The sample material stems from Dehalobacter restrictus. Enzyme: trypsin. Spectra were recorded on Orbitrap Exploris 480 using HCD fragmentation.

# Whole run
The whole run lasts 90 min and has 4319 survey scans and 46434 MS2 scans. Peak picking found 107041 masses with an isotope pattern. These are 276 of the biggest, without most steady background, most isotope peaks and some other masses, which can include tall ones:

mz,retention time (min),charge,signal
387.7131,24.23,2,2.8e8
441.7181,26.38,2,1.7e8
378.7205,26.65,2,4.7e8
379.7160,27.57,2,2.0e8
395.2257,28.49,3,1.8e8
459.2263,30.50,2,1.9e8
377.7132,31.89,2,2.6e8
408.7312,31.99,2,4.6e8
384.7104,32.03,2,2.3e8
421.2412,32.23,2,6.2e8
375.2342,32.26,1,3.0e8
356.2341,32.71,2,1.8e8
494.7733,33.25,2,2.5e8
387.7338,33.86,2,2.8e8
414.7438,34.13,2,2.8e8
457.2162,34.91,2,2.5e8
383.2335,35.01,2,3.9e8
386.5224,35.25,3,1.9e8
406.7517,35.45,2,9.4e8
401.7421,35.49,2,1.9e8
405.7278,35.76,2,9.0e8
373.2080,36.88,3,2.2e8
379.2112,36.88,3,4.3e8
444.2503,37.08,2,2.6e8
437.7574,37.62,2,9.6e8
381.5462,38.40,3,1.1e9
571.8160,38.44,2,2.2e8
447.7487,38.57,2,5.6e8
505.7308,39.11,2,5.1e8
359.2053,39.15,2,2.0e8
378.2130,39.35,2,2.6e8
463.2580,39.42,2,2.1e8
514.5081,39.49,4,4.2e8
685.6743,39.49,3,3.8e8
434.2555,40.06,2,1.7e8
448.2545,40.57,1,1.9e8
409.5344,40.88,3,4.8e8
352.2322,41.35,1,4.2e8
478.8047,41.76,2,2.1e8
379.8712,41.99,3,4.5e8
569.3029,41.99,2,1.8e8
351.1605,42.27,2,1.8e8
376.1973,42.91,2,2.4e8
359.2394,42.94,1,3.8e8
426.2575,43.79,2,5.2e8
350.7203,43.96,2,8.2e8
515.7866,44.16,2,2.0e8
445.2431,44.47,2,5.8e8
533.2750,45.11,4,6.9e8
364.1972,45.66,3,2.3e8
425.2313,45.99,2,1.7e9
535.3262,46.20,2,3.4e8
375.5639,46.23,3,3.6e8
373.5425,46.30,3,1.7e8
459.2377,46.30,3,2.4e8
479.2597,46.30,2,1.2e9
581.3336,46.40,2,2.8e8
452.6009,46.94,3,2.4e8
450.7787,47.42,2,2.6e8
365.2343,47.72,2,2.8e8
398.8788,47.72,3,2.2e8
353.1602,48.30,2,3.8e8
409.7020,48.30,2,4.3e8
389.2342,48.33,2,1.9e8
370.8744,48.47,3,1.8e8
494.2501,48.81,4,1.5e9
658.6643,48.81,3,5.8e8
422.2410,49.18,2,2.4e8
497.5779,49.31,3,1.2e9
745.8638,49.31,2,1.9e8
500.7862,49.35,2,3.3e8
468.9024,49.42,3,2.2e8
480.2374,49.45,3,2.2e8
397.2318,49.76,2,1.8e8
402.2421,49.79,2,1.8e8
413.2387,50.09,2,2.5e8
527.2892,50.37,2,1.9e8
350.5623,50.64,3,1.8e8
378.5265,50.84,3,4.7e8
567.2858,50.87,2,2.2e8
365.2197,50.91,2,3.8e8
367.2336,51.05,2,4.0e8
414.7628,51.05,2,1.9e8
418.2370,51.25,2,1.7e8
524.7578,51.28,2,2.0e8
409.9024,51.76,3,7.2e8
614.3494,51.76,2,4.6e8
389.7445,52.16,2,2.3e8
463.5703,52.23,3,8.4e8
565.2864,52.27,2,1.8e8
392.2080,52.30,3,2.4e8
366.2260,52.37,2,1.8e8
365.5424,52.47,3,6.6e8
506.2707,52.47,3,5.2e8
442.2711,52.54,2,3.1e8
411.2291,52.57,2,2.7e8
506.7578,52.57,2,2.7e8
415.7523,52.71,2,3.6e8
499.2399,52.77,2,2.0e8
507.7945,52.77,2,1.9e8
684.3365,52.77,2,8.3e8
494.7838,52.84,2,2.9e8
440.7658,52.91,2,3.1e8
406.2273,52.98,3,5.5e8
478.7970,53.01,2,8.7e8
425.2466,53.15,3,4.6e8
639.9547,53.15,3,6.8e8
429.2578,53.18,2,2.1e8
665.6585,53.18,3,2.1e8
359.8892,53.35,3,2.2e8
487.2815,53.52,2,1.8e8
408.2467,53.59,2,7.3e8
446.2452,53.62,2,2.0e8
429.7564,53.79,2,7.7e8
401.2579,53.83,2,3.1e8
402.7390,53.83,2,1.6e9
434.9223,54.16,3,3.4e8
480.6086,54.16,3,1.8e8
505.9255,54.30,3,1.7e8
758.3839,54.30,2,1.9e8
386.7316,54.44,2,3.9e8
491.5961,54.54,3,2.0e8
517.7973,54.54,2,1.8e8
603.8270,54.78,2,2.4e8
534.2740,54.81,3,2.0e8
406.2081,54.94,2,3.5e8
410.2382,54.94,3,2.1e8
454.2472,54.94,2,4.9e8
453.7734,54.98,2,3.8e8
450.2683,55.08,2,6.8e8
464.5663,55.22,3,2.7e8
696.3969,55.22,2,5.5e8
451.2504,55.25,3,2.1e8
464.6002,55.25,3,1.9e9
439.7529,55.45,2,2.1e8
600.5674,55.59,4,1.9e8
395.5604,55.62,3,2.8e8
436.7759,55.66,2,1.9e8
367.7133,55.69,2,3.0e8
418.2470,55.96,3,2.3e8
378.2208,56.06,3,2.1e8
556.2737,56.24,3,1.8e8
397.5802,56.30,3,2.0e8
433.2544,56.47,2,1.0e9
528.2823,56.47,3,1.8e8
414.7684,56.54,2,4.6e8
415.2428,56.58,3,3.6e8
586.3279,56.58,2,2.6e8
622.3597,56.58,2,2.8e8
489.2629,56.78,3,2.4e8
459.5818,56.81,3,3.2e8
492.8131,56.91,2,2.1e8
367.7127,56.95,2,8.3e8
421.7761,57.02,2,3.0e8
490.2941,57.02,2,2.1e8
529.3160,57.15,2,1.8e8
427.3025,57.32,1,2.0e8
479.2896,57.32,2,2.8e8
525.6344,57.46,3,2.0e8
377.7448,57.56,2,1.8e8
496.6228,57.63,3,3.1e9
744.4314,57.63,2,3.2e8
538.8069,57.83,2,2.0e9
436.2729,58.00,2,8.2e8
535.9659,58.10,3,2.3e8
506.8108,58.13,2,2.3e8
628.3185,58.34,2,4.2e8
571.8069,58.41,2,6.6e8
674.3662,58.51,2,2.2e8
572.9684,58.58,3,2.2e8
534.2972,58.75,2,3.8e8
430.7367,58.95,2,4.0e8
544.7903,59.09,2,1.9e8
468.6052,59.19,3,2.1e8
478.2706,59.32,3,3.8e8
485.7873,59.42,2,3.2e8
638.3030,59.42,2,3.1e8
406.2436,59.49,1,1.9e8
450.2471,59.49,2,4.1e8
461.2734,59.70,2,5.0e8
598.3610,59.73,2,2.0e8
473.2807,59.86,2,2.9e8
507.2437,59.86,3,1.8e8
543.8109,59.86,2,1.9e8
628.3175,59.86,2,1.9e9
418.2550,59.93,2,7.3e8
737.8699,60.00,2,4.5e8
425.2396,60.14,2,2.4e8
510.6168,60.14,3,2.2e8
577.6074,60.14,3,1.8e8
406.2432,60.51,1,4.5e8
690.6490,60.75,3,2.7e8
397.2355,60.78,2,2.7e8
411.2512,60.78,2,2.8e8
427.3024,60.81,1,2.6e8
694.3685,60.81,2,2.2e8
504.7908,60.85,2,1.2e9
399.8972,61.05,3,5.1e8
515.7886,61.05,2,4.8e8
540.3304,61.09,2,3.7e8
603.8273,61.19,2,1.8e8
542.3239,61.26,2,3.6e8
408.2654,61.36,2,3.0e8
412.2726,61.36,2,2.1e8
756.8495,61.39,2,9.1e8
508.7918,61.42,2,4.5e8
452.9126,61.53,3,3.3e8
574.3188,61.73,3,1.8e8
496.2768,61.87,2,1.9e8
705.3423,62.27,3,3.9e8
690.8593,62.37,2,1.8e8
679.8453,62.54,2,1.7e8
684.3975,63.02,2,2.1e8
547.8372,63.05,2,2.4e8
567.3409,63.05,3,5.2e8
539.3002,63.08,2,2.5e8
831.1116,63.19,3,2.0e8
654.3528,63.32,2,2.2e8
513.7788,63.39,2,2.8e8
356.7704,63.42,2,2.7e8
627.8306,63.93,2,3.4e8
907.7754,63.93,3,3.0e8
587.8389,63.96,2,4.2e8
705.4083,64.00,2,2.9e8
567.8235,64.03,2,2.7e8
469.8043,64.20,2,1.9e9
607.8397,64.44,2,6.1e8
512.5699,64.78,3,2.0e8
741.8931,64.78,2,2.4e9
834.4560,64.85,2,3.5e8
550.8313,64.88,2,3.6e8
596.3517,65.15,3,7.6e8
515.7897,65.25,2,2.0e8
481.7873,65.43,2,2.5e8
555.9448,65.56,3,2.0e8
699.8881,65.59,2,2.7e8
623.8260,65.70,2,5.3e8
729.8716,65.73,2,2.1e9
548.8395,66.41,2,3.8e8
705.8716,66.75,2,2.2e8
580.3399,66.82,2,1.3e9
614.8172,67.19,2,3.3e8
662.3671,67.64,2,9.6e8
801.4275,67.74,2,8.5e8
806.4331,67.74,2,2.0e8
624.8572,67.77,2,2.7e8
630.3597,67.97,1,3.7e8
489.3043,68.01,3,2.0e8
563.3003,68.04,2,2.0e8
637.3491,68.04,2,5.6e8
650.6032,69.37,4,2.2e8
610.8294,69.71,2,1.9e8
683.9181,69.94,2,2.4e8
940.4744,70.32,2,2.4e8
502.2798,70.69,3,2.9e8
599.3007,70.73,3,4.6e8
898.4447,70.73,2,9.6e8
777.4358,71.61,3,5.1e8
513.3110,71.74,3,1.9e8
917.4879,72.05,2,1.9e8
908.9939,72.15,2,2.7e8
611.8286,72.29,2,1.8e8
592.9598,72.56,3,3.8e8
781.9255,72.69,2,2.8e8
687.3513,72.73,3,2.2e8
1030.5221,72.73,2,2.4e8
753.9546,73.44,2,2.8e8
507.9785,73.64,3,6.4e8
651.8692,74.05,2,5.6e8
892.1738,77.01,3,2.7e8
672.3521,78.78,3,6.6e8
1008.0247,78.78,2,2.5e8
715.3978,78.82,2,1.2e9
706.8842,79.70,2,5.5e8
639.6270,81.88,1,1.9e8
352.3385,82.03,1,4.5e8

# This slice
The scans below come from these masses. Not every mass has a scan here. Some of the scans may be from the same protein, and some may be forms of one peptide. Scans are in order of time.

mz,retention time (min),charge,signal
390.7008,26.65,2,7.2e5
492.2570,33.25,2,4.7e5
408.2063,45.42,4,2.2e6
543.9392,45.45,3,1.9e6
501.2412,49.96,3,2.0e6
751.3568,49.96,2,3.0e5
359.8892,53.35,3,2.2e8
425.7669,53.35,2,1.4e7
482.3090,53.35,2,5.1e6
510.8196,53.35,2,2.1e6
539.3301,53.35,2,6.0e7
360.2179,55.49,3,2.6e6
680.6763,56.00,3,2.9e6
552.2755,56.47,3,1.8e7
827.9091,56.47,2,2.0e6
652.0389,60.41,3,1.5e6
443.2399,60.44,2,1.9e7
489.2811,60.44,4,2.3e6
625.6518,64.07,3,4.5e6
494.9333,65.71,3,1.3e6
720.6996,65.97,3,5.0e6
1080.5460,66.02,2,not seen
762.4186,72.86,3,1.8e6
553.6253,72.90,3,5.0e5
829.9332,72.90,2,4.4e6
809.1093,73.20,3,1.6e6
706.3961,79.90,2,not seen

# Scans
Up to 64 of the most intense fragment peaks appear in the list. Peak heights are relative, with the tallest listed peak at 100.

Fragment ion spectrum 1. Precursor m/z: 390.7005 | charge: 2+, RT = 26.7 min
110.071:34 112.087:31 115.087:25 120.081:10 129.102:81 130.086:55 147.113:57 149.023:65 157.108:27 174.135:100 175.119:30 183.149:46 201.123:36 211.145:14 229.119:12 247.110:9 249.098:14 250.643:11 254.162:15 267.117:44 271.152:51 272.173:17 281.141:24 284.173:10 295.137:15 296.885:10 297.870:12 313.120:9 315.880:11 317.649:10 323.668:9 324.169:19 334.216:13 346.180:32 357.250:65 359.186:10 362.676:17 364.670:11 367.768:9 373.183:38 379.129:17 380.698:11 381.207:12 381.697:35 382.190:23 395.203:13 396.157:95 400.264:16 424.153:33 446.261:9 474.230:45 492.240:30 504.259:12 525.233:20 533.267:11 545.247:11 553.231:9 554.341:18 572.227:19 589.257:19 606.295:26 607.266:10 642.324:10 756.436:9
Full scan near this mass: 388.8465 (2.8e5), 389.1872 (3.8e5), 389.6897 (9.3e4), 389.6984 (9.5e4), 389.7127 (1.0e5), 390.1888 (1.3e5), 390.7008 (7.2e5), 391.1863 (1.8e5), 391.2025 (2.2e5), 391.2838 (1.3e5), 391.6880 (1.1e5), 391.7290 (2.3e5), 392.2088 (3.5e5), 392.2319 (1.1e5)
Matches: not identified

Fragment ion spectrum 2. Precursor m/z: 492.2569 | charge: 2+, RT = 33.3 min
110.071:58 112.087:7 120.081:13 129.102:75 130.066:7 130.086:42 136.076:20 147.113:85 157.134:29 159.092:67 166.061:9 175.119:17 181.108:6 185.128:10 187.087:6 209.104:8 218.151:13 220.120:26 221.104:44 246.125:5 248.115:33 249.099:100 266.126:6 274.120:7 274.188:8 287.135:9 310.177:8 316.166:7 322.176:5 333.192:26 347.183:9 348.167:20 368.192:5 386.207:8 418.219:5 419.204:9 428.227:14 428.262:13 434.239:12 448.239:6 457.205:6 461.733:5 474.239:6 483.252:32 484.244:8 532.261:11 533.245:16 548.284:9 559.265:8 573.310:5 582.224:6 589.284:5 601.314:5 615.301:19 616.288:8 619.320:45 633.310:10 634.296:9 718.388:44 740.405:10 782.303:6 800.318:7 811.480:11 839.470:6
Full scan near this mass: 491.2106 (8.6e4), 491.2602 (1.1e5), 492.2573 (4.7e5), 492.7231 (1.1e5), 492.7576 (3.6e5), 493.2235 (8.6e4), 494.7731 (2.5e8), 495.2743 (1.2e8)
Matches:
* QHVANTWK, probability 0.99
Ion assignments: Imm-H = 110.071 | y1-H2O = 129.102 | y1-NH3 = 130.086 | y1 = 147.113 | Imm-W = 159.092 | b2-H2O = 248.115 | b2-NH3 = 249.099 | b2 = 266.126 | internal ANT = 287.135 | y2-NH3 = 316.166 | y2 = 333.192 | b3-H2O = 347.183 | b3-NH3 = 348.167 | b4-H2O = 418.219 | b7^2 = 419.204 | y7^2 = 428.227 | y3 = 434.239 | precursor-H2O^2 = 483.252 | b5-H2O = 532.261 | b5-NH3 = 533.245 | y4 = 548.284 | y5-H2O = 601.314 | y5 = 619.320 | b6-H2O = 633.310 | b6-NH3 = 634.296 | y6 = 718.388

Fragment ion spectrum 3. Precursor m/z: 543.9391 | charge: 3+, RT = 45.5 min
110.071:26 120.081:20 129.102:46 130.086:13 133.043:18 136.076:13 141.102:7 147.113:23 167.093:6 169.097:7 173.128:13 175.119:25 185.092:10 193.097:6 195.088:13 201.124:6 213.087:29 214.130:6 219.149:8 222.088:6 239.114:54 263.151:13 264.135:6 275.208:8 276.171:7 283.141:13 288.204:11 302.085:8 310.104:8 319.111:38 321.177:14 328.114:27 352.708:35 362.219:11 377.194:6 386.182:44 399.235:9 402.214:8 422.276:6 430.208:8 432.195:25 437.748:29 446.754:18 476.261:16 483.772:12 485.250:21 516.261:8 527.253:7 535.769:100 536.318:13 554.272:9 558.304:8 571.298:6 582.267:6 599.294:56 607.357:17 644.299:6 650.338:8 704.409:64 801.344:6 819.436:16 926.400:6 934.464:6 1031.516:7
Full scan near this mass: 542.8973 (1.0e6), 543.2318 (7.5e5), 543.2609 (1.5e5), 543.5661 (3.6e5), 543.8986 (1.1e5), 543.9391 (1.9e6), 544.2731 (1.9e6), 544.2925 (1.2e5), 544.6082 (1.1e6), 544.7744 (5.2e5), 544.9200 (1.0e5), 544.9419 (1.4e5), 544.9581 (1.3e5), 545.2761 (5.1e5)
Matches:
* THFVNPDDPANFKK, probability 0.99
Ion assignments: Imm-H = 110.071 | Imm-F = 120.081 | y1-H2O = 129.102 | y1-NH3 = 130.086 | internal PA-CO = 141.102 | y1 = 147.113 | internal PA = 169.097 | internal PD-CO = 185.092 | internal PD = 213.087 | b2 = 239.114 | y2 = 275.208 | internal FK = 276.171 | internal PAN = 283.141 | internal PDD = 328.114 | y6^2 = 352.708 | b3 = 386.182 | y3 = 422.276 | internal PANF = 430.208 | b4 = 485.250 | y9^2 = 516.261 | y4 = 536.318 | internal PANFK = 558.304 | a5 = 571.298 | b5-NH3 = 582.267 | b5 = 599.294 | y5 = 607.357 | y6 = 704.409 | y7 = 819.436 | b8 = 926.400 | y8 = 934.464 | y9 = 1031.516

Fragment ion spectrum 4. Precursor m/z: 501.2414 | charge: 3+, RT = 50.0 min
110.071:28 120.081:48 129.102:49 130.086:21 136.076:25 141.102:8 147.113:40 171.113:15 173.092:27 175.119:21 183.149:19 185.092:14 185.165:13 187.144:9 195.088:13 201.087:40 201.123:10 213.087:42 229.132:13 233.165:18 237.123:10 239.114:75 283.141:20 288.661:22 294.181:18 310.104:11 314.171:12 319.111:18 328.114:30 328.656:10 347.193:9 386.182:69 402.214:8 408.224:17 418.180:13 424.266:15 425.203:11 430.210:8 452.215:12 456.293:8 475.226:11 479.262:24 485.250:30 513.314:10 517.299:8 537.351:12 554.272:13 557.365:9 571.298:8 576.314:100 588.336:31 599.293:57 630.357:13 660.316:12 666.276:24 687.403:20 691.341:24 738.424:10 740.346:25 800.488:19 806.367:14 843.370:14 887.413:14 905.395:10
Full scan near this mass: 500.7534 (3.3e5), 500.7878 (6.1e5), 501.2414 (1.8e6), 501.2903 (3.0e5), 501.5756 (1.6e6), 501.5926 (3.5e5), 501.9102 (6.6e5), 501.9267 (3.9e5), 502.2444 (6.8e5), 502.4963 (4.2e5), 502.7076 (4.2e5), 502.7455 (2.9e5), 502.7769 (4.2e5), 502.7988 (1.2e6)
Relative to scan 3, this peptide measures about 128.09 Da lighter. The peaks in common include that scan's b2, b3, b4, b5 and y1. Moved by the same mass, divided by the ion's charge: that scan's y3 to 294.181 (y2 here), y4 to 408.224 (y3 here), y5 to 479.262 (y4 here), y6 to 576.314 (y5 here), y6^2 to 288.661 (y5^2 here).
Matches:
* THFVNPDDPANFK, probability 0.99
Ion assignments: Imm-H = 110.071 | Imm-F = 120.081 | y1-H2O = 129.102 | y1-NH3 = 130.086 | y1 = 147.113 | internal PD-CO = 185.092 | internal PD = 213.087 | b2 = 239.114 | internal PAN = 283.141 | y5^2 = 288.661 | y2 = 294.181 | internal PDD = 328.114 | b3 = 386.182 | y3 = 408.224 | internal PANF = 430.210 | y8^2 = 452.215 | y4 = 479.262 | b4 = 485.250 | a5 = 571.298 | y5 = 576.314 | b5 = 599.293 | y6 = 691.341 | y7 = 806.367
Likely co-fragmented peptide: AELVAAVAEK/2 at m/z 500.79, with b2 = 201.087 | b3 = 314.171 | y3 = 347.193 | y5 = 517.299 | y6 = 588.336 | y7 = 687.403 | y8 = 800.488

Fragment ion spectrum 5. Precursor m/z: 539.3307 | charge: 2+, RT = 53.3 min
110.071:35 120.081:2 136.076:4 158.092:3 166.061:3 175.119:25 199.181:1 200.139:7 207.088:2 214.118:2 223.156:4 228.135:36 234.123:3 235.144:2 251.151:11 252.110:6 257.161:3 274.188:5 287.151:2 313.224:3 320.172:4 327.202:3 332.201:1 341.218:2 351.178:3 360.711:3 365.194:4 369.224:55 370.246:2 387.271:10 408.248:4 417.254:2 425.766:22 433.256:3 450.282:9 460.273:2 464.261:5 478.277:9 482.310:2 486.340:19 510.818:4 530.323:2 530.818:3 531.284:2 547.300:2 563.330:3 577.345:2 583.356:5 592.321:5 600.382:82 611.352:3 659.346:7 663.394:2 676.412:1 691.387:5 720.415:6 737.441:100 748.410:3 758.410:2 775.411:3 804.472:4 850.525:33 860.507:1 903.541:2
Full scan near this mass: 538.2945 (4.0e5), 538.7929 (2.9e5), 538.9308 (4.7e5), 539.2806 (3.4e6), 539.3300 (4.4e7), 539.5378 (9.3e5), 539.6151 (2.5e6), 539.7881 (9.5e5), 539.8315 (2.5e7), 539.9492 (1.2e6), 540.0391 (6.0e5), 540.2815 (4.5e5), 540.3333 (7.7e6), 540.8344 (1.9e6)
Matches:
* GGILHNVLVR, probability 0.99
Ion assignments: Imm-H = 110.071 | y1-NH3 = 158.092 | y1 = 175.119 | a3 = 200.139 | internal NV = 214.118 | internal LH-CO = 223.156 | b3 = 228.135 | internal LH = 251.151 | internal HN = 252.110 | y2-NH3 = 257.161 | y2 = 274.188 | a4 = 313.224 | internal NVL = 327.202 | b4 = 341.218 | internal HNV = 351.178 | y6-NH3^2 = 360.711 | internal LHN = 365.194 | y6^2 = 369.224 | y3-NH3 = 370.246 | y3 = 387.271 | y7-NH3^2 = 417.254 | y7^2 = 425.766 | a5 = 450.282 | internal LHNV = 464.261 | b5 = 478.277 | y8^2 = 482.310 | y4 = 486.340 | y9^2 = 510.818 | precursor-H2O^2 = 530.323 | precursor-NH3^2 = 530.818 | y5-NH3 = 583.356 | b6 = 592.321 | y5 = 600.382 | a7 = 663.394 | b7 = 691.387 | y6-NH3 = 720.415 | y6 = 737.441 | b8 = 804.472 | y7 = 850.525 | b9 = 903.541

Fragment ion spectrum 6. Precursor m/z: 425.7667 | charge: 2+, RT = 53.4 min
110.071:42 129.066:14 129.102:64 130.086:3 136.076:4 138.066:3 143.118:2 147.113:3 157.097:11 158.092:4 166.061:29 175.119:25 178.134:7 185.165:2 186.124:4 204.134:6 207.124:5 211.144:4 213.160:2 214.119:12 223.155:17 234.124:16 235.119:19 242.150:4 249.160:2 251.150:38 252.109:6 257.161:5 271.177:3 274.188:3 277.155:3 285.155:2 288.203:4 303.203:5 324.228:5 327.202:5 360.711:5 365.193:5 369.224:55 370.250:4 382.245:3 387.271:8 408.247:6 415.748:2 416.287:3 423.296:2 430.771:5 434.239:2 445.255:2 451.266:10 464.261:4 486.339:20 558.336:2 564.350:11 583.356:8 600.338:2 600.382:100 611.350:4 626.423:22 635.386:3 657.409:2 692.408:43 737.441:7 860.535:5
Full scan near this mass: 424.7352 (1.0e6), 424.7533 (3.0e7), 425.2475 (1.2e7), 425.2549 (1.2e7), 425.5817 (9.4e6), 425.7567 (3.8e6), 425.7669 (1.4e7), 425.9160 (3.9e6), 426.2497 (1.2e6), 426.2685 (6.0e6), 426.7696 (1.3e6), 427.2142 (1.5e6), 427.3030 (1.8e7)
Against scan 5, the neutral mass is about 227.13 Da lighter. The two peak together, so the shorter may have broken off the longer in the ion source. Shared peaks include that scan's y1, y2, y3, y4, y5, y6 and y6^2. Shifted by that mass: scan 5's b5 to 251.150 (b2 here), b6 to 365.193 (b3 here), b7 to 464.261 (b4 here).
Matches:
* LHNVLVR, probability 0.99
Ion assignments: Imm-H = 110.071 | y1-NH3 = 158.092 | y1 = 175.119 | internal VL-CO = 185.165 | internal NV-CO = 186.124 | internal VL = 213.160 | internal NV = 214.119 | a2 = 223.155 | b2 = 251.150 | internal HN = 252.109 | y2-NH3 = 257.161 | y2 = 274.188 | internal NVL = 327.202 | y6-NH3^2 = 360.711 | b3 = 365.193 | y6^2 = 369.224 | y3 = 387.271 | b4 = 464.261 | y4 = 486.339 | y5-NH3 = 583.356 | y5 = 600.382 | y6 = 737.441

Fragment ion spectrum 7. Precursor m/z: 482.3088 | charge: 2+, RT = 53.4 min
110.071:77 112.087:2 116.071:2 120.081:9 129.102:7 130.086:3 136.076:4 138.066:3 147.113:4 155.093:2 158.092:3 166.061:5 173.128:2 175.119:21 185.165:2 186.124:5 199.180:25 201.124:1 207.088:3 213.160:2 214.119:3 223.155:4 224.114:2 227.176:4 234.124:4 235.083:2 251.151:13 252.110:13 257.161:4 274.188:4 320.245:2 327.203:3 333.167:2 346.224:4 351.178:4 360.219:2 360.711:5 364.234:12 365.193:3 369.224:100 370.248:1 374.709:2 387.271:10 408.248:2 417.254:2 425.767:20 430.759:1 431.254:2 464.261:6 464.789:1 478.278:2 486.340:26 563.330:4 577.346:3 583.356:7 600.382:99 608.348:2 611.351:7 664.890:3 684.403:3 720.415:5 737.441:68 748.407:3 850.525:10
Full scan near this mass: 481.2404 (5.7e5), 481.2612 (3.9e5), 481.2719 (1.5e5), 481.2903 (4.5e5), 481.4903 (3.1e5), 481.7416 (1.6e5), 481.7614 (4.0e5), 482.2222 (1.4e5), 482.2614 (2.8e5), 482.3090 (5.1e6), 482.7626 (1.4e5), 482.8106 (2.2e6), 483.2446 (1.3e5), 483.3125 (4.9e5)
Against scan 6, this peptide measures about 113.08 Da heavier. The two peak together, so the shorter may have broken off the longer in the ion source. Recurring here: scan 6's y1, y2, y3, y4, y5, y6 and y6^2. Moved by the same mass: that scan's b2 to 364.234 (b3 here), b3 to 478.278 (b4 here), b4 to 577.346 (b5 here).
Matches:
* ILHNVLVR, probability 0.99
Ion assignments: Imm-H = 110.071 | Imm-R-NH3 = 112.087 | y1-NH3 = 158.092 | y1 = 175.119 | internal VL-CO = 185.165 | internal NV-CO = 186.124 | a2 = 199.180 | internal VL = 213.160 | internal NV = 214.119 | internal LH-CO = 223.155 | internal HN-CO = 224.114 | b2 = 227.176 | internal LH = 251.151 | internal HN = 252.110 | y2-NH3 = 257.161 | y2 = 274.188 | internal NVL = 327.203 | b3-H2O = 346.224 | internal HNV = 351.178 | y6-NH3^2 = 360.711 | b3 = 364.234 | internal LHN = 365.193 | y6^2 = 369.224 | y3-NH3 = 370.248 | y3 = 387.271 | y7-NH3^2 = 417.254 | y7^2 = 425.767 | internal LHNV = 464.261 | b4 = 478.278 | y4 = 486.340 | b5 = 577.346 | y5-NH3 = 583.356 | y5 = 600.382 | y6-NH3 = 720.415 | y6 = 737.441 | y7 = 850.525

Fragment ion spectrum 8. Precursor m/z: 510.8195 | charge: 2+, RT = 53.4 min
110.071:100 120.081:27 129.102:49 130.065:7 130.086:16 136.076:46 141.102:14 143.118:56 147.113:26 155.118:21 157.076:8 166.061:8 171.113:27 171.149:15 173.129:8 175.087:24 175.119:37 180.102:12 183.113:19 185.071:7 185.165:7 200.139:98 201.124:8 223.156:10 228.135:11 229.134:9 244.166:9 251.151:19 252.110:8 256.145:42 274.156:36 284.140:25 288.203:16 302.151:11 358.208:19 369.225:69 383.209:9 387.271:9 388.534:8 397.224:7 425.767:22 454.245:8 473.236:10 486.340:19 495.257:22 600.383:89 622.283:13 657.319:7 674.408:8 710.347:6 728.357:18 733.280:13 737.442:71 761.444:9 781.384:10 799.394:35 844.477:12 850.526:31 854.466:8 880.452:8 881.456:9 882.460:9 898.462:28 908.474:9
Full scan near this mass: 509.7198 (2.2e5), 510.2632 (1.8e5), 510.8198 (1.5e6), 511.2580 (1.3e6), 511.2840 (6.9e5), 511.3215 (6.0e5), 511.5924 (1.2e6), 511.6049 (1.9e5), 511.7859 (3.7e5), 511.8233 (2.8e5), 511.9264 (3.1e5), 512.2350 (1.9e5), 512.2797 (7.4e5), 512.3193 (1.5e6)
Compared with scan 7, this peptide measures about 57.02 Da heavier. The two peak together, so the shorter may have broken off the longer in the ion source. Recurring here: that scan's y1, y3, y4, y5, y6, y6^2, y7 and y7^2.
Matches:
* GILHNVLVR, probability 0.99
Ion assignments: Imm-H = 110.071 | a2 = 143.118 | b2 = 171.113 | y1 = 175.119 | y6^2 = 369.225 | y3 = 387.271 | y7^2 = 425.767 | y4 = 486.340 | y5 = 600.383 | y6 = 737.442 | y7 = 850.526

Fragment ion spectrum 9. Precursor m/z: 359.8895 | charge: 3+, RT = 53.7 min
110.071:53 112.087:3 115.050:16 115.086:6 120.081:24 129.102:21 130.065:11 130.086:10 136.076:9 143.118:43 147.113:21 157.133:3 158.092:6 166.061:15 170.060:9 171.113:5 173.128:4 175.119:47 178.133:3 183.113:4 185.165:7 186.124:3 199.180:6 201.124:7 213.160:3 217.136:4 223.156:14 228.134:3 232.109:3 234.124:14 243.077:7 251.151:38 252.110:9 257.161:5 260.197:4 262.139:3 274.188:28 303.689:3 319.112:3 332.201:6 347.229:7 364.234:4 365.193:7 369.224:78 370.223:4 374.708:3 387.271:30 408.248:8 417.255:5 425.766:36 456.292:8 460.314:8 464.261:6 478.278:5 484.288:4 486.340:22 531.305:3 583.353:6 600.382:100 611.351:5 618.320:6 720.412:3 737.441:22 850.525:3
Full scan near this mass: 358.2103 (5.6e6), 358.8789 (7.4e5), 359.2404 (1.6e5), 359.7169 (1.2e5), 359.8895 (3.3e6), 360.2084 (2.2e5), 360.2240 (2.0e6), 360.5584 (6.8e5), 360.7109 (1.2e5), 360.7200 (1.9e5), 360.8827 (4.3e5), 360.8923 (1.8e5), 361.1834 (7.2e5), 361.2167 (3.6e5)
The same neutral mass as scan 5, at another charge and at about the same time. Shared peaks include scan 5's y2, y3, y4, y5, y6, y6^2, y7 and y7^2.
Matches:
* GGILHNVLVR, probability 0.99
Ion assignments: Imm-H = 110.071 | Imm-R-NH3 = 112.087 | b2 = 115.050 | internal GI-CO = 143.118 | y1-NH3 = 158.092 | internal GI = 171.113 | y1 = 175.119 | internal VL-CO = 185.165 | internal VL = 213.160 | internal LH-CO = 223.156 | b3 = 228.134 | internal LH = 251.151 | internal HN = 252.110 | y2-NH3 = 257.161 | y2 = 274.188 | internal ILH = 364.234 | internal LHN = 365.193 | y6^2 = 369.224 | y3 = 387.271 | y7-NH3^2 = 417.255 | y7^2 = 425.766 | internal LHNV = 464.261 | b5 = 478.278 | y4 = 486.340 | y5-NH3 = 583.353 | y5 = 600.382 | y6-NH3 = 720.412 | y6 = 737.441 | y7 = 850.525

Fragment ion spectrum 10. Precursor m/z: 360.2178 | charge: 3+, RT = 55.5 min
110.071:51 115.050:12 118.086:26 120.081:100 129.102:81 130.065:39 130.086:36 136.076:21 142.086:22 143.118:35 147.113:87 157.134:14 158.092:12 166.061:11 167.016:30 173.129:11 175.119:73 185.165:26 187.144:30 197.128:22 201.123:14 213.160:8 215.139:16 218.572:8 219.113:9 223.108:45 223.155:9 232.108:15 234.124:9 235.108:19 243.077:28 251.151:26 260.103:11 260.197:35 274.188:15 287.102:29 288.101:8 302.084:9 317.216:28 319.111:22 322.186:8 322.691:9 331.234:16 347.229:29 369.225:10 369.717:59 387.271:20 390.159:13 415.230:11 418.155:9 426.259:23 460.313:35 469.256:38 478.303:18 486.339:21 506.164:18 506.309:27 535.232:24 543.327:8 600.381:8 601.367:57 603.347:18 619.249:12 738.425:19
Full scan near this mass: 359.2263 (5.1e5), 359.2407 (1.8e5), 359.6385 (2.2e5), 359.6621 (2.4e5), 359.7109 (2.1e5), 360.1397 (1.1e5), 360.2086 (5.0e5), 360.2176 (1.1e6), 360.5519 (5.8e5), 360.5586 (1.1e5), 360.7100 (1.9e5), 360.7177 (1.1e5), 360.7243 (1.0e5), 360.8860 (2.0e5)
Against scan 5, the neutral mass is about 0.98 Da heavier. Recurring here: that scan's y1, y2, y3 and y4. Moved by the same mass, divided by the ion's charge: that scan's y5 to 601.367, y6 to 738.425, y6^2 to 369.717, y7^2 to 426.259.
Matches:
* GGILHN[Deamidated]VLVR, probability 0.99
Ion assignments: Imm-H = 110.071 | b2 = 115.050 | y1-NH3 = 158.092 | y1 = 175.119 | y2 = 274.188 | y6^2 = 369.717 | y3 = 387.271 | y7^2 = 426.259 | y4 = 486.339 | y5 = 601.367 | y6 = 738.425

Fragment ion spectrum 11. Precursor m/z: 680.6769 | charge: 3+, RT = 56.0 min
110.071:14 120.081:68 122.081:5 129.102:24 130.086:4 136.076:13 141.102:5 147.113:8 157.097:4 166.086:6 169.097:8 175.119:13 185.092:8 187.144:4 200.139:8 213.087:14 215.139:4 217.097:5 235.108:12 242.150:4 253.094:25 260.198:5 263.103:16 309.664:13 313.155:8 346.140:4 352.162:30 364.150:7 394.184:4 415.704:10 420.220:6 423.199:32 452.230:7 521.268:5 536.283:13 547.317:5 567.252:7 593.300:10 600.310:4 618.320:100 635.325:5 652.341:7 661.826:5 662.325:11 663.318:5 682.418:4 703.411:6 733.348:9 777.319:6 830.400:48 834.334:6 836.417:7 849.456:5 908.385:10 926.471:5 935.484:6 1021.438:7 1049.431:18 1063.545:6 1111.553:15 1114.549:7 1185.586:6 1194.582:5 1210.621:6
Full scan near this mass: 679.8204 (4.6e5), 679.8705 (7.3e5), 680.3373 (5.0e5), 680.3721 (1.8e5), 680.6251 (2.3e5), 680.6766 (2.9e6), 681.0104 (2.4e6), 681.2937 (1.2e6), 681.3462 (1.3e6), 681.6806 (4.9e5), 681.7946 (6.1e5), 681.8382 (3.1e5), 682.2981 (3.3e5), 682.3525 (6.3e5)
Matches:
* FDTLQIHAGQVPDPTTGSR, probability 0.99
Ion assignments: Imm-H = 110.071 | Imm-F = 120.081 | y1 = 175.119 | internal PD-CO = 185.092 | internal TL-CO = 187.144 | internal PD = 213.087 | internal TL = 215.139 | a2 = 235.108 | internal LQ = 242.150 | b2 = 263.103 | y6^2 = 309.664 | b3-H2O = 346.140 | b3 = 364.150 | internal HAGQ = 394.184 | y8^2 = 415.704 | y4 = 420.220 | y5 = 521.268 | y12^2 = 593.300 | y6-H2O = 600.310 | y6 = 618.320 | y13^2 = 661.826 | y7 = 733.348 | y8 = 830.400 | b8 = 926.471 | b10 = 1111.553 | y11 = 1114.549 | y12 = 1185.586 | b11 = 1210.621

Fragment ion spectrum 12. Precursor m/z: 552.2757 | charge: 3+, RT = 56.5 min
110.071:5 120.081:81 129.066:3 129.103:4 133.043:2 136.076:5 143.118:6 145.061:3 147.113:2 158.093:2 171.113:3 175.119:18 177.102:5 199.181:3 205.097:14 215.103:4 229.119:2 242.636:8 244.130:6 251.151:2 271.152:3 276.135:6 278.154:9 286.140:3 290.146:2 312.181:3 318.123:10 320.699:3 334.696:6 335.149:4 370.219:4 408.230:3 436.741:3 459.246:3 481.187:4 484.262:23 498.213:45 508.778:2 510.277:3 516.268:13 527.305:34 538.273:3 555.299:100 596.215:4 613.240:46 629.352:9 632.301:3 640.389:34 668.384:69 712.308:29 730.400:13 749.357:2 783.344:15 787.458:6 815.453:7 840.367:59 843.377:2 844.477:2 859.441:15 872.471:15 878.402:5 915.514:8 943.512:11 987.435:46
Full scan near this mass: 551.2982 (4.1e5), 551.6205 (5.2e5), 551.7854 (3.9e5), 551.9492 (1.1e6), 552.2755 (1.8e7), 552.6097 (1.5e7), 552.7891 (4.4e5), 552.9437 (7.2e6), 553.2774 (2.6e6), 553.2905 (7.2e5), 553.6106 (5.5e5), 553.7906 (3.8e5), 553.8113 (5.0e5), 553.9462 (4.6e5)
Matches:
* RNVNAIFGAVDYC[Carbamidomethyl]R, probability 0.99
Ion assignments: Imm-F = 120.081 | internal GA = 129.066 | Imm-C(cam) = 133.043 | Imm-Y = 136.076 | internal AV-CO = 143.118 | y1-NH3 = 158.093 | internal AV = 171.113 | y1 = 175.119 | b3-NH3^2 = 177.102 | internal FG = 205.097 | internal VD = 215.103 | b4^2 = 242.636 | b2 = 271.152 | internal FGA = 276.135 | b5^2 = 278.154 | internal AVD = 286.140 | y2-NH3 = 318.123 | b6^2 = 334.696 | y2 = 335.149 | b3 = 370.219 | b7^2 = 408.230 | b8^2 = 436.741 | y3-NH3 = 481.187 | b4 = 484.262 | y3 = 498.213 | a5 = 527.305 | b5-NH3 = 538.273 | b5 = 555.299 | y4-NH3 = 596.215 | y4 = 613.240 | a6 = 640.389 | b6 = 668.384 | y5 = 712.308 | y6 = 783.344 | a7 = 787.458 | b7 = 815.453 | y7 = 840.367 | a8 = 844.477 | b8 = 872.471 | a9 = 915.514 | b9 = 943.512 | y8 = 987.435

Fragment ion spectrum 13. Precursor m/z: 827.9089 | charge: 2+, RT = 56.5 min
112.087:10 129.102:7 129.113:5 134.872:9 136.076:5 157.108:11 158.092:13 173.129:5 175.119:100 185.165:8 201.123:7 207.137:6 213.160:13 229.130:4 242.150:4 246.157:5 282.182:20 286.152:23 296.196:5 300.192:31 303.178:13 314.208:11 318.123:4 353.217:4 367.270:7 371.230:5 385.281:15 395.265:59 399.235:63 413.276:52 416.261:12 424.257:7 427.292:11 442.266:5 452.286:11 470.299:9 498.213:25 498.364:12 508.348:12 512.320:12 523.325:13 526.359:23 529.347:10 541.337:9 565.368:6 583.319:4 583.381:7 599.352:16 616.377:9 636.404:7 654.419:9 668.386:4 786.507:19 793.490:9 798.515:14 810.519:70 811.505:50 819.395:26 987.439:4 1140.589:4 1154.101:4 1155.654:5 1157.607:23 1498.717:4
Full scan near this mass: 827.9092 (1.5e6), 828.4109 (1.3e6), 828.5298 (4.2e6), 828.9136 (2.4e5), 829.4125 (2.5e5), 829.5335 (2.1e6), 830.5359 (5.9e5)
The same neutral mass as scan 12, at another charge and at about the same time. Recurring here: that scan's b6, y1, y3 and y8.
Matches:
* RNVNAIFGAVDYC[Carbamidomethyl]R, probability 0.90
Ion assignments: Imm-R-NH3 = 112.087 | a1 = 129.113 | Imm-Y = 136.076 | y1-H2O = 157.108 | y1-NH3 = 158.092 | y1 = 175.119 | y2-NH3 = 318.123 | y3 = 498.213 | b6 = 668.386 | precursor-NH3^2 = 819.395 | y8 = 987.439 | b11-NH3 = 1140.589 | b11 = 1157.607 | y13 = 1498.717

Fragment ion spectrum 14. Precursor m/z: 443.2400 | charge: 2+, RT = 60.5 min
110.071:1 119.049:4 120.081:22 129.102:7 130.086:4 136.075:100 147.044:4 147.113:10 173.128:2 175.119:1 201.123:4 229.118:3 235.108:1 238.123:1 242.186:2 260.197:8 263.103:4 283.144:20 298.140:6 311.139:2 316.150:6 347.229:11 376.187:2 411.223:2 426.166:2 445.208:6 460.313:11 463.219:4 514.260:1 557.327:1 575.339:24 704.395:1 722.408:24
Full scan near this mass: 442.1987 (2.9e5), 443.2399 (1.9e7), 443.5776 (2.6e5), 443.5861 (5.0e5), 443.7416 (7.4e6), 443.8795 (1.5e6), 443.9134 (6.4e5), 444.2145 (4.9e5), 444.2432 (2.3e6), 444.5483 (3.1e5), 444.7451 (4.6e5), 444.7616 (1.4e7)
Matches:
* YFDLSLK, probability 0.99
Ion assignments: Imm-F = 120.081 | y1-H2O = 129.102 | y1-NH3 = 130.086 | Imm-Y = 136.075 | y1 = 147.113 | internal LS-CO = 173.128 | internal LS = 201.123 | internal DL = 229.118 | internal FD-CO = 235.108 | y2-H2O = 242.186 | y2 = 260.197 | internal FD = 263.103 | a2 = 283.144 | internal DLS-H2O = 298.140 | b2 = 311.139 | internal DLS = 316.150 | y3 = 347.229 | internal FDL = 376.187 | b3 = 426.166 | y4 = 460.313 | internal FDLS = 463.219 | y5-H2O = 557.327 | y5 = 575.339 | y6-H2O = 704.395 | y6 = 722.408

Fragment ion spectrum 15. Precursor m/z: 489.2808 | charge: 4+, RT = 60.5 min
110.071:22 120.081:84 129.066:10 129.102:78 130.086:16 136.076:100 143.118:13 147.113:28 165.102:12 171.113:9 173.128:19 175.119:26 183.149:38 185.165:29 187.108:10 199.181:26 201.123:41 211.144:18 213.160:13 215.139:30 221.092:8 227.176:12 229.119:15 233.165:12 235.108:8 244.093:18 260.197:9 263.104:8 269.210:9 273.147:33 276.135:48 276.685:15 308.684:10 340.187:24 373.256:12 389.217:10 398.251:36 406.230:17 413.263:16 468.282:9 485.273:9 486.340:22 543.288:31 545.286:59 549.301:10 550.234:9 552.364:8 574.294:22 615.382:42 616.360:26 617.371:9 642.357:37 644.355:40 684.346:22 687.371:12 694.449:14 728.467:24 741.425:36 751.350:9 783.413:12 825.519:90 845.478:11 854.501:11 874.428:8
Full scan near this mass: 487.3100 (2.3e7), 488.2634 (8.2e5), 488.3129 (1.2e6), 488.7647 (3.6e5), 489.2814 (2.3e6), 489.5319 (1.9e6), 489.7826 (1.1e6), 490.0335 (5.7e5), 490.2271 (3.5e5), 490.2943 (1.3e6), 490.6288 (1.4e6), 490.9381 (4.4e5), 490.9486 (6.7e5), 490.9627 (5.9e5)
Matches:
* LLKPIEYGADIVVHSATK, probability 0.99
Ion assignments: Imm-H = 110.071 | y1-H2O = 129.102 | y1-NH3 = 130.086 | Imm-Y = 136.076 | y1 = 147.113 | a2 = 199.181 | b2 = 227.176 | internal GAD = 244.093 | internal PIE = 340.187 | y4 = 406.230 | internal KPIE = 468.282 | y9^2 = 485.273 | y5 = 543.288 | y11^2 = 549.301 | y6 = 642.357 | b6 = 694.449 | y7 = 741.425 | y8 = 854.501

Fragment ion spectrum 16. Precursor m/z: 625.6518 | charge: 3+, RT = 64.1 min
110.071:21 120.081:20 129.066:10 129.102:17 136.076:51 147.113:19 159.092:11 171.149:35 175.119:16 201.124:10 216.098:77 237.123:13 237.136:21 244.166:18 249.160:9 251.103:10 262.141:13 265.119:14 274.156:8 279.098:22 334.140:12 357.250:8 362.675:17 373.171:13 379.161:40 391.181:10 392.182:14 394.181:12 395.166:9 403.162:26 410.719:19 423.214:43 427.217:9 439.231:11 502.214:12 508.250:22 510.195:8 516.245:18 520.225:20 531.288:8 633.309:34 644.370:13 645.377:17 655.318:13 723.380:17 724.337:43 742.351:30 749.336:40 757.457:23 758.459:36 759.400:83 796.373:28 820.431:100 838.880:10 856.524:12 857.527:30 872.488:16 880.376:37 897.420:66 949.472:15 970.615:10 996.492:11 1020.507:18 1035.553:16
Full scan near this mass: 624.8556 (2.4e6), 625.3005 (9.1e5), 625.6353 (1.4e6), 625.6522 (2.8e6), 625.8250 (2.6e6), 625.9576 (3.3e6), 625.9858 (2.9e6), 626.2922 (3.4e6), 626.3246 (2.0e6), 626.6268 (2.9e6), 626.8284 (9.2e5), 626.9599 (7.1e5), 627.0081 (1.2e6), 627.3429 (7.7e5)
Matches:
* HAADLFSLAEPGNIYTR, probability 0.99
Ion assignments: Imm-H = 110.071 | Imm-F = 120.081 | Imm-Y = 136.076 | y1 = 175.119 | b7-H2O^2 = 362.675 | b4 = 395.166 | y7^2 = 410.719 | y3 = 439.231 | b5 = 508.250 | b6 = 655.318 | y6 = 723.380 | b7-H2O = 724.337 | b7 = 742.351 | y7 = 820.431 | y8 = 949.472 | y9 = 1020.507

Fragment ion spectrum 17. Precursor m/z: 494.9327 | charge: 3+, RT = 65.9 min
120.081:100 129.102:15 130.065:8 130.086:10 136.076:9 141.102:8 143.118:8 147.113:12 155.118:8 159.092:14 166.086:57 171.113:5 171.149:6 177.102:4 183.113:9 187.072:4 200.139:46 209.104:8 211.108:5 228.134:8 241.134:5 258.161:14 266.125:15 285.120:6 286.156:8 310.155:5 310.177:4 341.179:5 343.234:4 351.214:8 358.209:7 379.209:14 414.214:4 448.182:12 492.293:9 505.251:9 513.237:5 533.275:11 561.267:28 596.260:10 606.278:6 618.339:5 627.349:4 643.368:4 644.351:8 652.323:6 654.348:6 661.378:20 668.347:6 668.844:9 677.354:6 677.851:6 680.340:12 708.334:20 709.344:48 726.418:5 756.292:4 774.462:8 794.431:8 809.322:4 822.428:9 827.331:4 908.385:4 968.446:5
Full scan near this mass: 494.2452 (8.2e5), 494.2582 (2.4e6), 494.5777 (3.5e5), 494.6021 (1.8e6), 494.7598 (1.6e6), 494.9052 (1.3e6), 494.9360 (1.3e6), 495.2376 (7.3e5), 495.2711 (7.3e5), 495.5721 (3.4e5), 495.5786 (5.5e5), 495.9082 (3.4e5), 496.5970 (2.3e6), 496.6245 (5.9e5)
Matches: unassigned

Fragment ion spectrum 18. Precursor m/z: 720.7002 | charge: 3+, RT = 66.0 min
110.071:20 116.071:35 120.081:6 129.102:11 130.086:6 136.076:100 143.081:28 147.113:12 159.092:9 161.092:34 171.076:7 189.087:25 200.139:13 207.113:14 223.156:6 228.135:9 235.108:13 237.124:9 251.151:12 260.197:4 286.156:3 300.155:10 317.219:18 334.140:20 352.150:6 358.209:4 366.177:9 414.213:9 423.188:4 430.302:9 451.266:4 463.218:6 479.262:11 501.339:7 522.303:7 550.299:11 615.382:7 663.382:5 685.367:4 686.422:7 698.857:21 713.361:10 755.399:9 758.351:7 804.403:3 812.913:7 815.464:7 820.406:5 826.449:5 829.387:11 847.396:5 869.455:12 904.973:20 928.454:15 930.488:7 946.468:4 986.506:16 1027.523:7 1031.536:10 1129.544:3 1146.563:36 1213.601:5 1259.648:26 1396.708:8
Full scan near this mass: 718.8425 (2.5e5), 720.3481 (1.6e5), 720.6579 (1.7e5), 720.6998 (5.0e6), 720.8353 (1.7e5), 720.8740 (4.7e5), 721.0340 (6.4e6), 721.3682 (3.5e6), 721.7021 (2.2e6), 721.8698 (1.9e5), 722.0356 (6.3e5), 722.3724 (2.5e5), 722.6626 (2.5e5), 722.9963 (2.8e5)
Matches:
* STYALDLHIDTDEANALGLK, probability 0.99
Ion assignments: Imm-H = 110.071 | y1-H2O = 129.102 | y1-NH3 = 130.086 | Imm-Y = 136.076 | y1 = 147.113 | a2 = 161.092 | b2-H2O = 171.076 | b2 = 189.087 | internal YA-CO = 207.113 | internal LH-CO = 223.156 | internal YA = 235.108 | internal LH = 251.151 | y2 = 260.197 | internal ALD = 300.155 | y3 = 317.219 | b3-H2O = 334.140 | b3 = 352.150 | internal DLH = 366.177 | b4 = 423.188 | y4 = 430.302 | internal YALD = 463.218 | internal LDLH = 479.262 | y5 = 501.339 | y6 = 615.382 | y7 = 686.422 | y13^2 = 698.857 | y14^2 = 755.399 | y15-NH3^2 = 804.403 | y15^2 = 812.913 | y8 = 815.464 | y16^2 = 869.455 | y17^2 = 904.973 | y9 = 930.488 | y18^2 = 986.506 | y10 = 1031.536 | b10 = 1129.544 | y11 = 1146.563 | y12 = 1259.648 | y13 = 1396.708

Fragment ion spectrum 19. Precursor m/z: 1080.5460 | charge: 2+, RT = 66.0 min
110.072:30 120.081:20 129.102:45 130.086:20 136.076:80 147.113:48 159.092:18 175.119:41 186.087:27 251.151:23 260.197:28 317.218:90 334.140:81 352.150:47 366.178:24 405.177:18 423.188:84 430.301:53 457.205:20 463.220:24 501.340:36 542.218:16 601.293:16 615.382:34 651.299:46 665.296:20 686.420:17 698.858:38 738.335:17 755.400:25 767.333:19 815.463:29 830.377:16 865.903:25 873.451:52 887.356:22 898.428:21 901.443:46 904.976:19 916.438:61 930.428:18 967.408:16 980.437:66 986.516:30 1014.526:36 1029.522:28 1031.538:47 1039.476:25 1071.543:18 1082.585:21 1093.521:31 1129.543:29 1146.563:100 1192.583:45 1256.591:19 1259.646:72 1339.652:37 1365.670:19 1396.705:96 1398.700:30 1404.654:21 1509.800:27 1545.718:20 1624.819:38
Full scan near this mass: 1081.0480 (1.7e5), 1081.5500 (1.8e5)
Same neutral mass as scan 18, at another charge and at about the same time. The peaks in common include that scan's y8, y10, y11, y12, y13, y13^2, y14^2 and y17^2.
Matches:
* STYALDLHIDTDEANALGLK, probability 0.99
Ion assignments: Imm-H = 110.072 | y1-H2O = 129.102 | y1-NH3 = 130.086 | Imm-Y = 136.076 | y1 = 147.113 | internal AN = 186.087 | internal LH = 251.151 | y2 = 260.197 | y3 = 317.218 | b3-H2O = 334.140 | b3 = 352.150 | internal DLH = 366.178 | b4-H2O = 405.177 | b4 = 423.188 | y4 = 430.301 | internal YALD = 463.220 | y5 = 501.340 | y6 = 615.382 | b6 = 651.299 | y7 = 686.420 | y13^2 = 698.858 | y14^2 = 755.400 | y8 = 815.463 | b15^2 = 830.377 | b16^2 = 865.903 | a8 = 873.451 | b8 = 901.443 | y17^2 = 904.976 | b9 = 1014.526 | y10 = 1031.538 | precursor-H2O^2 = 1071.543 | b10 = 1129.543 | y11 = 1146.563 | y12 = 1259.646 | y13 = 1396.705 | y14 = 1509.800 | b14 = 1545.718 | y15 = 1624.819

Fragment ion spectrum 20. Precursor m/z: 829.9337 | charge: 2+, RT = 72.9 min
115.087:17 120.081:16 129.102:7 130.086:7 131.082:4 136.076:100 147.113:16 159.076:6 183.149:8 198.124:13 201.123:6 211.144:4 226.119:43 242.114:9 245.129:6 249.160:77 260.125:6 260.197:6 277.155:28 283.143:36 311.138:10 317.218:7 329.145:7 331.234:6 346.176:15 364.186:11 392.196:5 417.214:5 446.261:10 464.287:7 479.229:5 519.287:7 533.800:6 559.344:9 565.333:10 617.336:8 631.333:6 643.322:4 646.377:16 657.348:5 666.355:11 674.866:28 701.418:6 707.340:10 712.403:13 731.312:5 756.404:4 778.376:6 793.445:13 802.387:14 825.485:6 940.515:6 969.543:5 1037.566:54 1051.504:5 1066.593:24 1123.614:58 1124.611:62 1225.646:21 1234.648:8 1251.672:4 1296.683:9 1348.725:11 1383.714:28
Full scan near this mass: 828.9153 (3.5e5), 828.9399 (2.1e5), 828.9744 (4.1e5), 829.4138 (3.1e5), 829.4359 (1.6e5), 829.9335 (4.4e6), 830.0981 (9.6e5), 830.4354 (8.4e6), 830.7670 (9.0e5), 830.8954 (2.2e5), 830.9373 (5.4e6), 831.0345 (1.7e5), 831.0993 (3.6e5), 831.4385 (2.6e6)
Matches:
* YFPQGPGSIFTFGIK, probability 0.99
Ion assignments: Imm-F = 120.081 | y1-H2O = 129.102 | y1-NH3 = 130.086 | Imm-Y = 136.076 | y1 = 147.113 | internal PQ-CO = 198.124 | internal SI = 201.123 | internal PQ = 226.119 | internal PGS = 242.114 | internal FP = 245.129 | y2 = 260.197 | a2 = 283.143 | b2 = 311.138 | y3 = 317.218 | y4 = 464.287 | y10^2 = 533.800 | y5 = 565.333 | y12-H2O^2 = 617.336 | y13-NH3^2 = 666.355 | y13^2 = 674.866 | y6 = 712.403 | y7 = 825.485 | y9 = 969.543 | y10 = 1066.593 | y11 = 1123.614 | y11 13C = 1124.611 | y12-NH3 = 1234.648 | y12 = 1251.672 | y13 = 1348.725

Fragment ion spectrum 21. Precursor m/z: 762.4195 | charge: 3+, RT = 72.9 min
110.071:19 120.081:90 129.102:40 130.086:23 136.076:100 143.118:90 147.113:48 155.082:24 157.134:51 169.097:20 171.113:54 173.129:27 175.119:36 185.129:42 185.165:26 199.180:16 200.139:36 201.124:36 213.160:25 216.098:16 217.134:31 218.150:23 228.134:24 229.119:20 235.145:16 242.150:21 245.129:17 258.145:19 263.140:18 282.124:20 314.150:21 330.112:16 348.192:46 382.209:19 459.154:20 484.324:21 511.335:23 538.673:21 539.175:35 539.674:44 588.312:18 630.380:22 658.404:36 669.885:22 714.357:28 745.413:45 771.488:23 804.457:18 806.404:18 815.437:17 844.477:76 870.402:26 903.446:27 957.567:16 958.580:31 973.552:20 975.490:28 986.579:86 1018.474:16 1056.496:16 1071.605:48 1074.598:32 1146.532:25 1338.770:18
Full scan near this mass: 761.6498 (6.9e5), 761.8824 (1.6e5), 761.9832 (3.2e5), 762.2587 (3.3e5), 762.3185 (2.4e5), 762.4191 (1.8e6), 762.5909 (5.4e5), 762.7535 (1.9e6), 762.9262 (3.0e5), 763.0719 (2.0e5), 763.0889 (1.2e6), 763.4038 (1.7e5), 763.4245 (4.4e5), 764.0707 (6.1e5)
Matches:
* AIYVESIGNPGINIVDIEAVAK, probability 0.90
Ion assignments: y1-H2O = 129.102 | y1-NH3 = 130.086 | Imm-Y = 136.076 | y1 = 147.113 | a2 = 157.134 | b2 = 185.129 | y2-H2O = 200.139 | y2-NH3 = 201.124 | y2 = 218.150 | internal AVA = 242.150 | internal SIG = 258.145 | b3 = 348.192 | internal IGNP = 382.209 | y6 = 630.380 | y13^2 = 669.885 | y7 = 745.413 | b8-H2O = 815.437 | y8 = 844.477 | y9 = 957.567 | y10 = 1071.605 | y13 = 1338.770
Likely co-fragmented peptide: RIQIFLSQPFSVAEAFTGM[Oxidation]K/3 at m/z 762.74, with b4 = 511.335 | b5 = 658.404 | b6 = 771.488 | y8 = 870.402 | b8 = 986.579

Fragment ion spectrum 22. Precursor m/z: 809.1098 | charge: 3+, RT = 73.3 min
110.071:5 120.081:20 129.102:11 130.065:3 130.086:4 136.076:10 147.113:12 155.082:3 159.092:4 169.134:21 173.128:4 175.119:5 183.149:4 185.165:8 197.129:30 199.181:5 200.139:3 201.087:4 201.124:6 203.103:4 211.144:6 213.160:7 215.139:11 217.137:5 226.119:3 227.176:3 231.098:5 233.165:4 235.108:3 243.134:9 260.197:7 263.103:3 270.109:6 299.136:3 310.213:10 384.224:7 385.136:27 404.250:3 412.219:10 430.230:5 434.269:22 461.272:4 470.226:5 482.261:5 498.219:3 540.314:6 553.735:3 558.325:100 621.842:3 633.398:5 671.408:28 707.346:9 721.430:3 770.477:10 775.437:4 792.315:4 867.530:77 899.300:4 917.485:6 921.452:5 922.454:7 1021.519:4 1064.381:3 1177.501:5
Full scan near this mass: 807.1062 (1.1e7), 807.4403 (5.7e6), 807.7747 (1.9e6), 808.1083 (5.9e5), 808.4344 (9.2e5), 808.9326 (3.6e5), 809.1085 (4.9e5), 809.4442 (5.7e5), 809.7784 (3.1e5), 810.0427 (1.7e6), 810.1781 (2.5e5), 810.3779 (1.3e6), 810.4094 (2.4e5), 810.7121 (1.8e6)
Matches:
* VAHDNGIPLIIDNTFATPYLLK, probability 0.60
* anything else, probability 0.40
Ion assignments: Imm-H = 110.071 | Imm-F = 120.081 | y1-H2O = 129.102 | y1-NH3 = 130.086 | Imm-Y = 136.076 | y1 = 147.113 | y2 = 260.197 | y5 = 633.398 | b7 = 707.346 | b9 = 917.485

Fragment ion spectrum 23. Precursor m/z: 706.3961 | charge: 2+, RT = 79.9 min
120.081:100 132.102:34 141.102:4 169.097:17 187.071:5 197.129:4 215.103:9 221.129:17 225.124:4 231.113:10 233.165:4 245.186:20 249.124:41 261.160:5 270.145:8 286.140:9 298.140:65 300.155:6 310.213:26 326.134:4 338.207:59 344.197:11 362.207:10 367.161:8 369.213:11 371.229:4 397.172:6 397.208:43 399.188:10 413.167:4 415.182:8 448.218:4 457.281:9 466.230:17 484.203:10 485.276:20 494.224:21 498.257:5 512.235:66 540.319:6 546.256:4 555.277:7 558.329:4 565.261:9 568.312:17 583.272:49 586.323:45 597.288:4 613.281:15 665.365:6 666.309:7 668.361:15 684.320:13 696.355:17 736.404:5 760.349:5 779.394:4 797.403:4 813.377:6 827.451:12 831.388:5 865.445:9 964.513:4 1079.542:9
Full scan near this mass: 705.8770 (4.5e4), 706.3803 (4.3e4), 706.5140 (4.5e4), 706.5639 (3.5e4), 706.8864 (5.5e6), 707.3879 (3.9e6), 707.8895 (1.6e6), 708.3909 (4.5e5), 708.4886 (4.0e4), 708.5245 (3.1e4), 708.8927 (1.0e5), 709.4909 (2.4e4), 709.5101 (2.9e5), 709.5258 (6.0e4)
Matches: unknown

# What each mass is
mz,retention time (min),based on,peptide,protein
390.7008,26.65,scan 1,not assigned,-
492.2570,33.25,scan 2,QHVANTWK,Aminotransferase class I/II-fold pyridoxal phosphate-dependent enzyme (A0A857DL09)
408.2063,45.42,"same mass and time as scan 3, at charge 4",THFVNPDDPANFKK,Aminotransferase class I/II-fold pyridoxal phosphate-dependent enzyme (A0A857DL09)
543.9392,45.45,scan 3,THFVNPDDPANFKK,Aminotransferase class I/II-fold pyridoxal phosphate-dependent enzyme (A0A857DL09)
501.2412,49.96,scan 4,THFVNPDDPANFK,Aminotransferase class I/II-fold pyridoxal phosphate-dependent enzyme (A0A857DL09)
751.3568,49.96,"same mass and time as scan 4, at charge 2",THFVNPDDPANFK,Aminotransferase class I/II-fold pyridoxal phosphate-dependent enzyme (A0A857DL09)
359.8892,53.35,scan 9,GGILHNVLVR,pduL
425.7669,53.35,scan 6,LHNVLVR,pduL
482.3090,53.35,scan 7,ILHNVLVR,pduL
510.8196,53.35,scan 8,GILHNVLVR,pduL
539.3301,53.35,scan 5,GGILHNVLVR,pduL
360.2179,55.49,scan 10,GGILHN[Deamidated]VLVR,pduL
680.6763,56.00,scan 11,FDTLQIHAGQVPDPTTGSR,Aminotransferase class I/II-fold pyridoxal phosphate-dependent enzyme (A0A857DL09)
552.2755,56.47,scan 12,RNVNAIFGAVDYC[Carbamidomethyl]R,-
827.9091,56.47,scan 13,RNVNAIFGAVDYC[Carbamidomethyl]R,-
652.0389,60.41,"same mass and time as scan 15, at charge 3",LLKPIEYGADIVVHSATK,Aminotransferase class I/II-fold pyridoxal phosphate-dependent enzyme (A0A857DL09)
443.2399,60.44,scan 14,YFDLSLK,Aminotransferase class I/II-fold pyridoxal phosphate-dependent enzyme (A0A857DL09)
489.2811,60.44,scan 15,LLKPIEYGADIVVHSATK,Aminotransferase class I/II-fold pyridoxal phosphate-dependent enzyme (A0A857DL09)
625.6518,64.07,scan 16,HAADLFSLAEPGNIYTR,Aminotransferase class I/II-fold pyridoxal phosphate-dependent enzyme (A0A857DL09)
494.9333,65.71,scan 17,not assigned,-
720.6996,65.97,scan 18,STYALDLHIDTDEANALGLK,pduL
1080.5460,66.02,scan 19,STYALDLHIDTDEANALGLK,pduL
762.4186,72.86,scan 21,AIYVESIGNPGINIVDIEAVAK,Aminotransferase class I/II-fold pyridoxal phosphate-dependent enzyme (A0A857DL09)
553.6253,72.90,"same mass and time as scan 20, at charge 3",YFPQGPGSIFTFGIK,Aminotransferase class I/II-fold pyridoxal phosphate-dependent enzyme (A0A857DL09)
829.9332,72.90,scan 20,YFPQGPGSIFTFGIK,Aminotransferase class I/II-fold pyridoxal phosphate-dependent enzyme (A0A857DL09)
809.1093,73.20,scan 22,VAHDNGIPLIIDNTFATPYLLK (uncertain),"Aminotransferase class I/II-fold pyridoxal phosphate-dependent enzyme (A0A857DL09), if the peptide is right"
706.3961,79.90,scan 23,not assigned,-

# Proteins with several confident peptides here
- Scans 2, 3, 4, 11, 14, 15, 16, 20 and 21: 9 peptides of Aminotransferase class I/II-fold pyridoxal phosphate-dependent enzyme (GQ588_12565, A0A857DL09). These scans cover residues 8-26, 43-59, 130-143, 151-172, 192-209, 296-303 and 327-348 of its 427 residues. Scan 22 may belong here too.
- Scans 5, 6, 7, 8, 9, 10, 18 and 19: 5 peptides of Phosphate propanoyltransferase (pduL, A0A857DK33). These scans cover residues 151-160 and 163-182 of its 193 residues.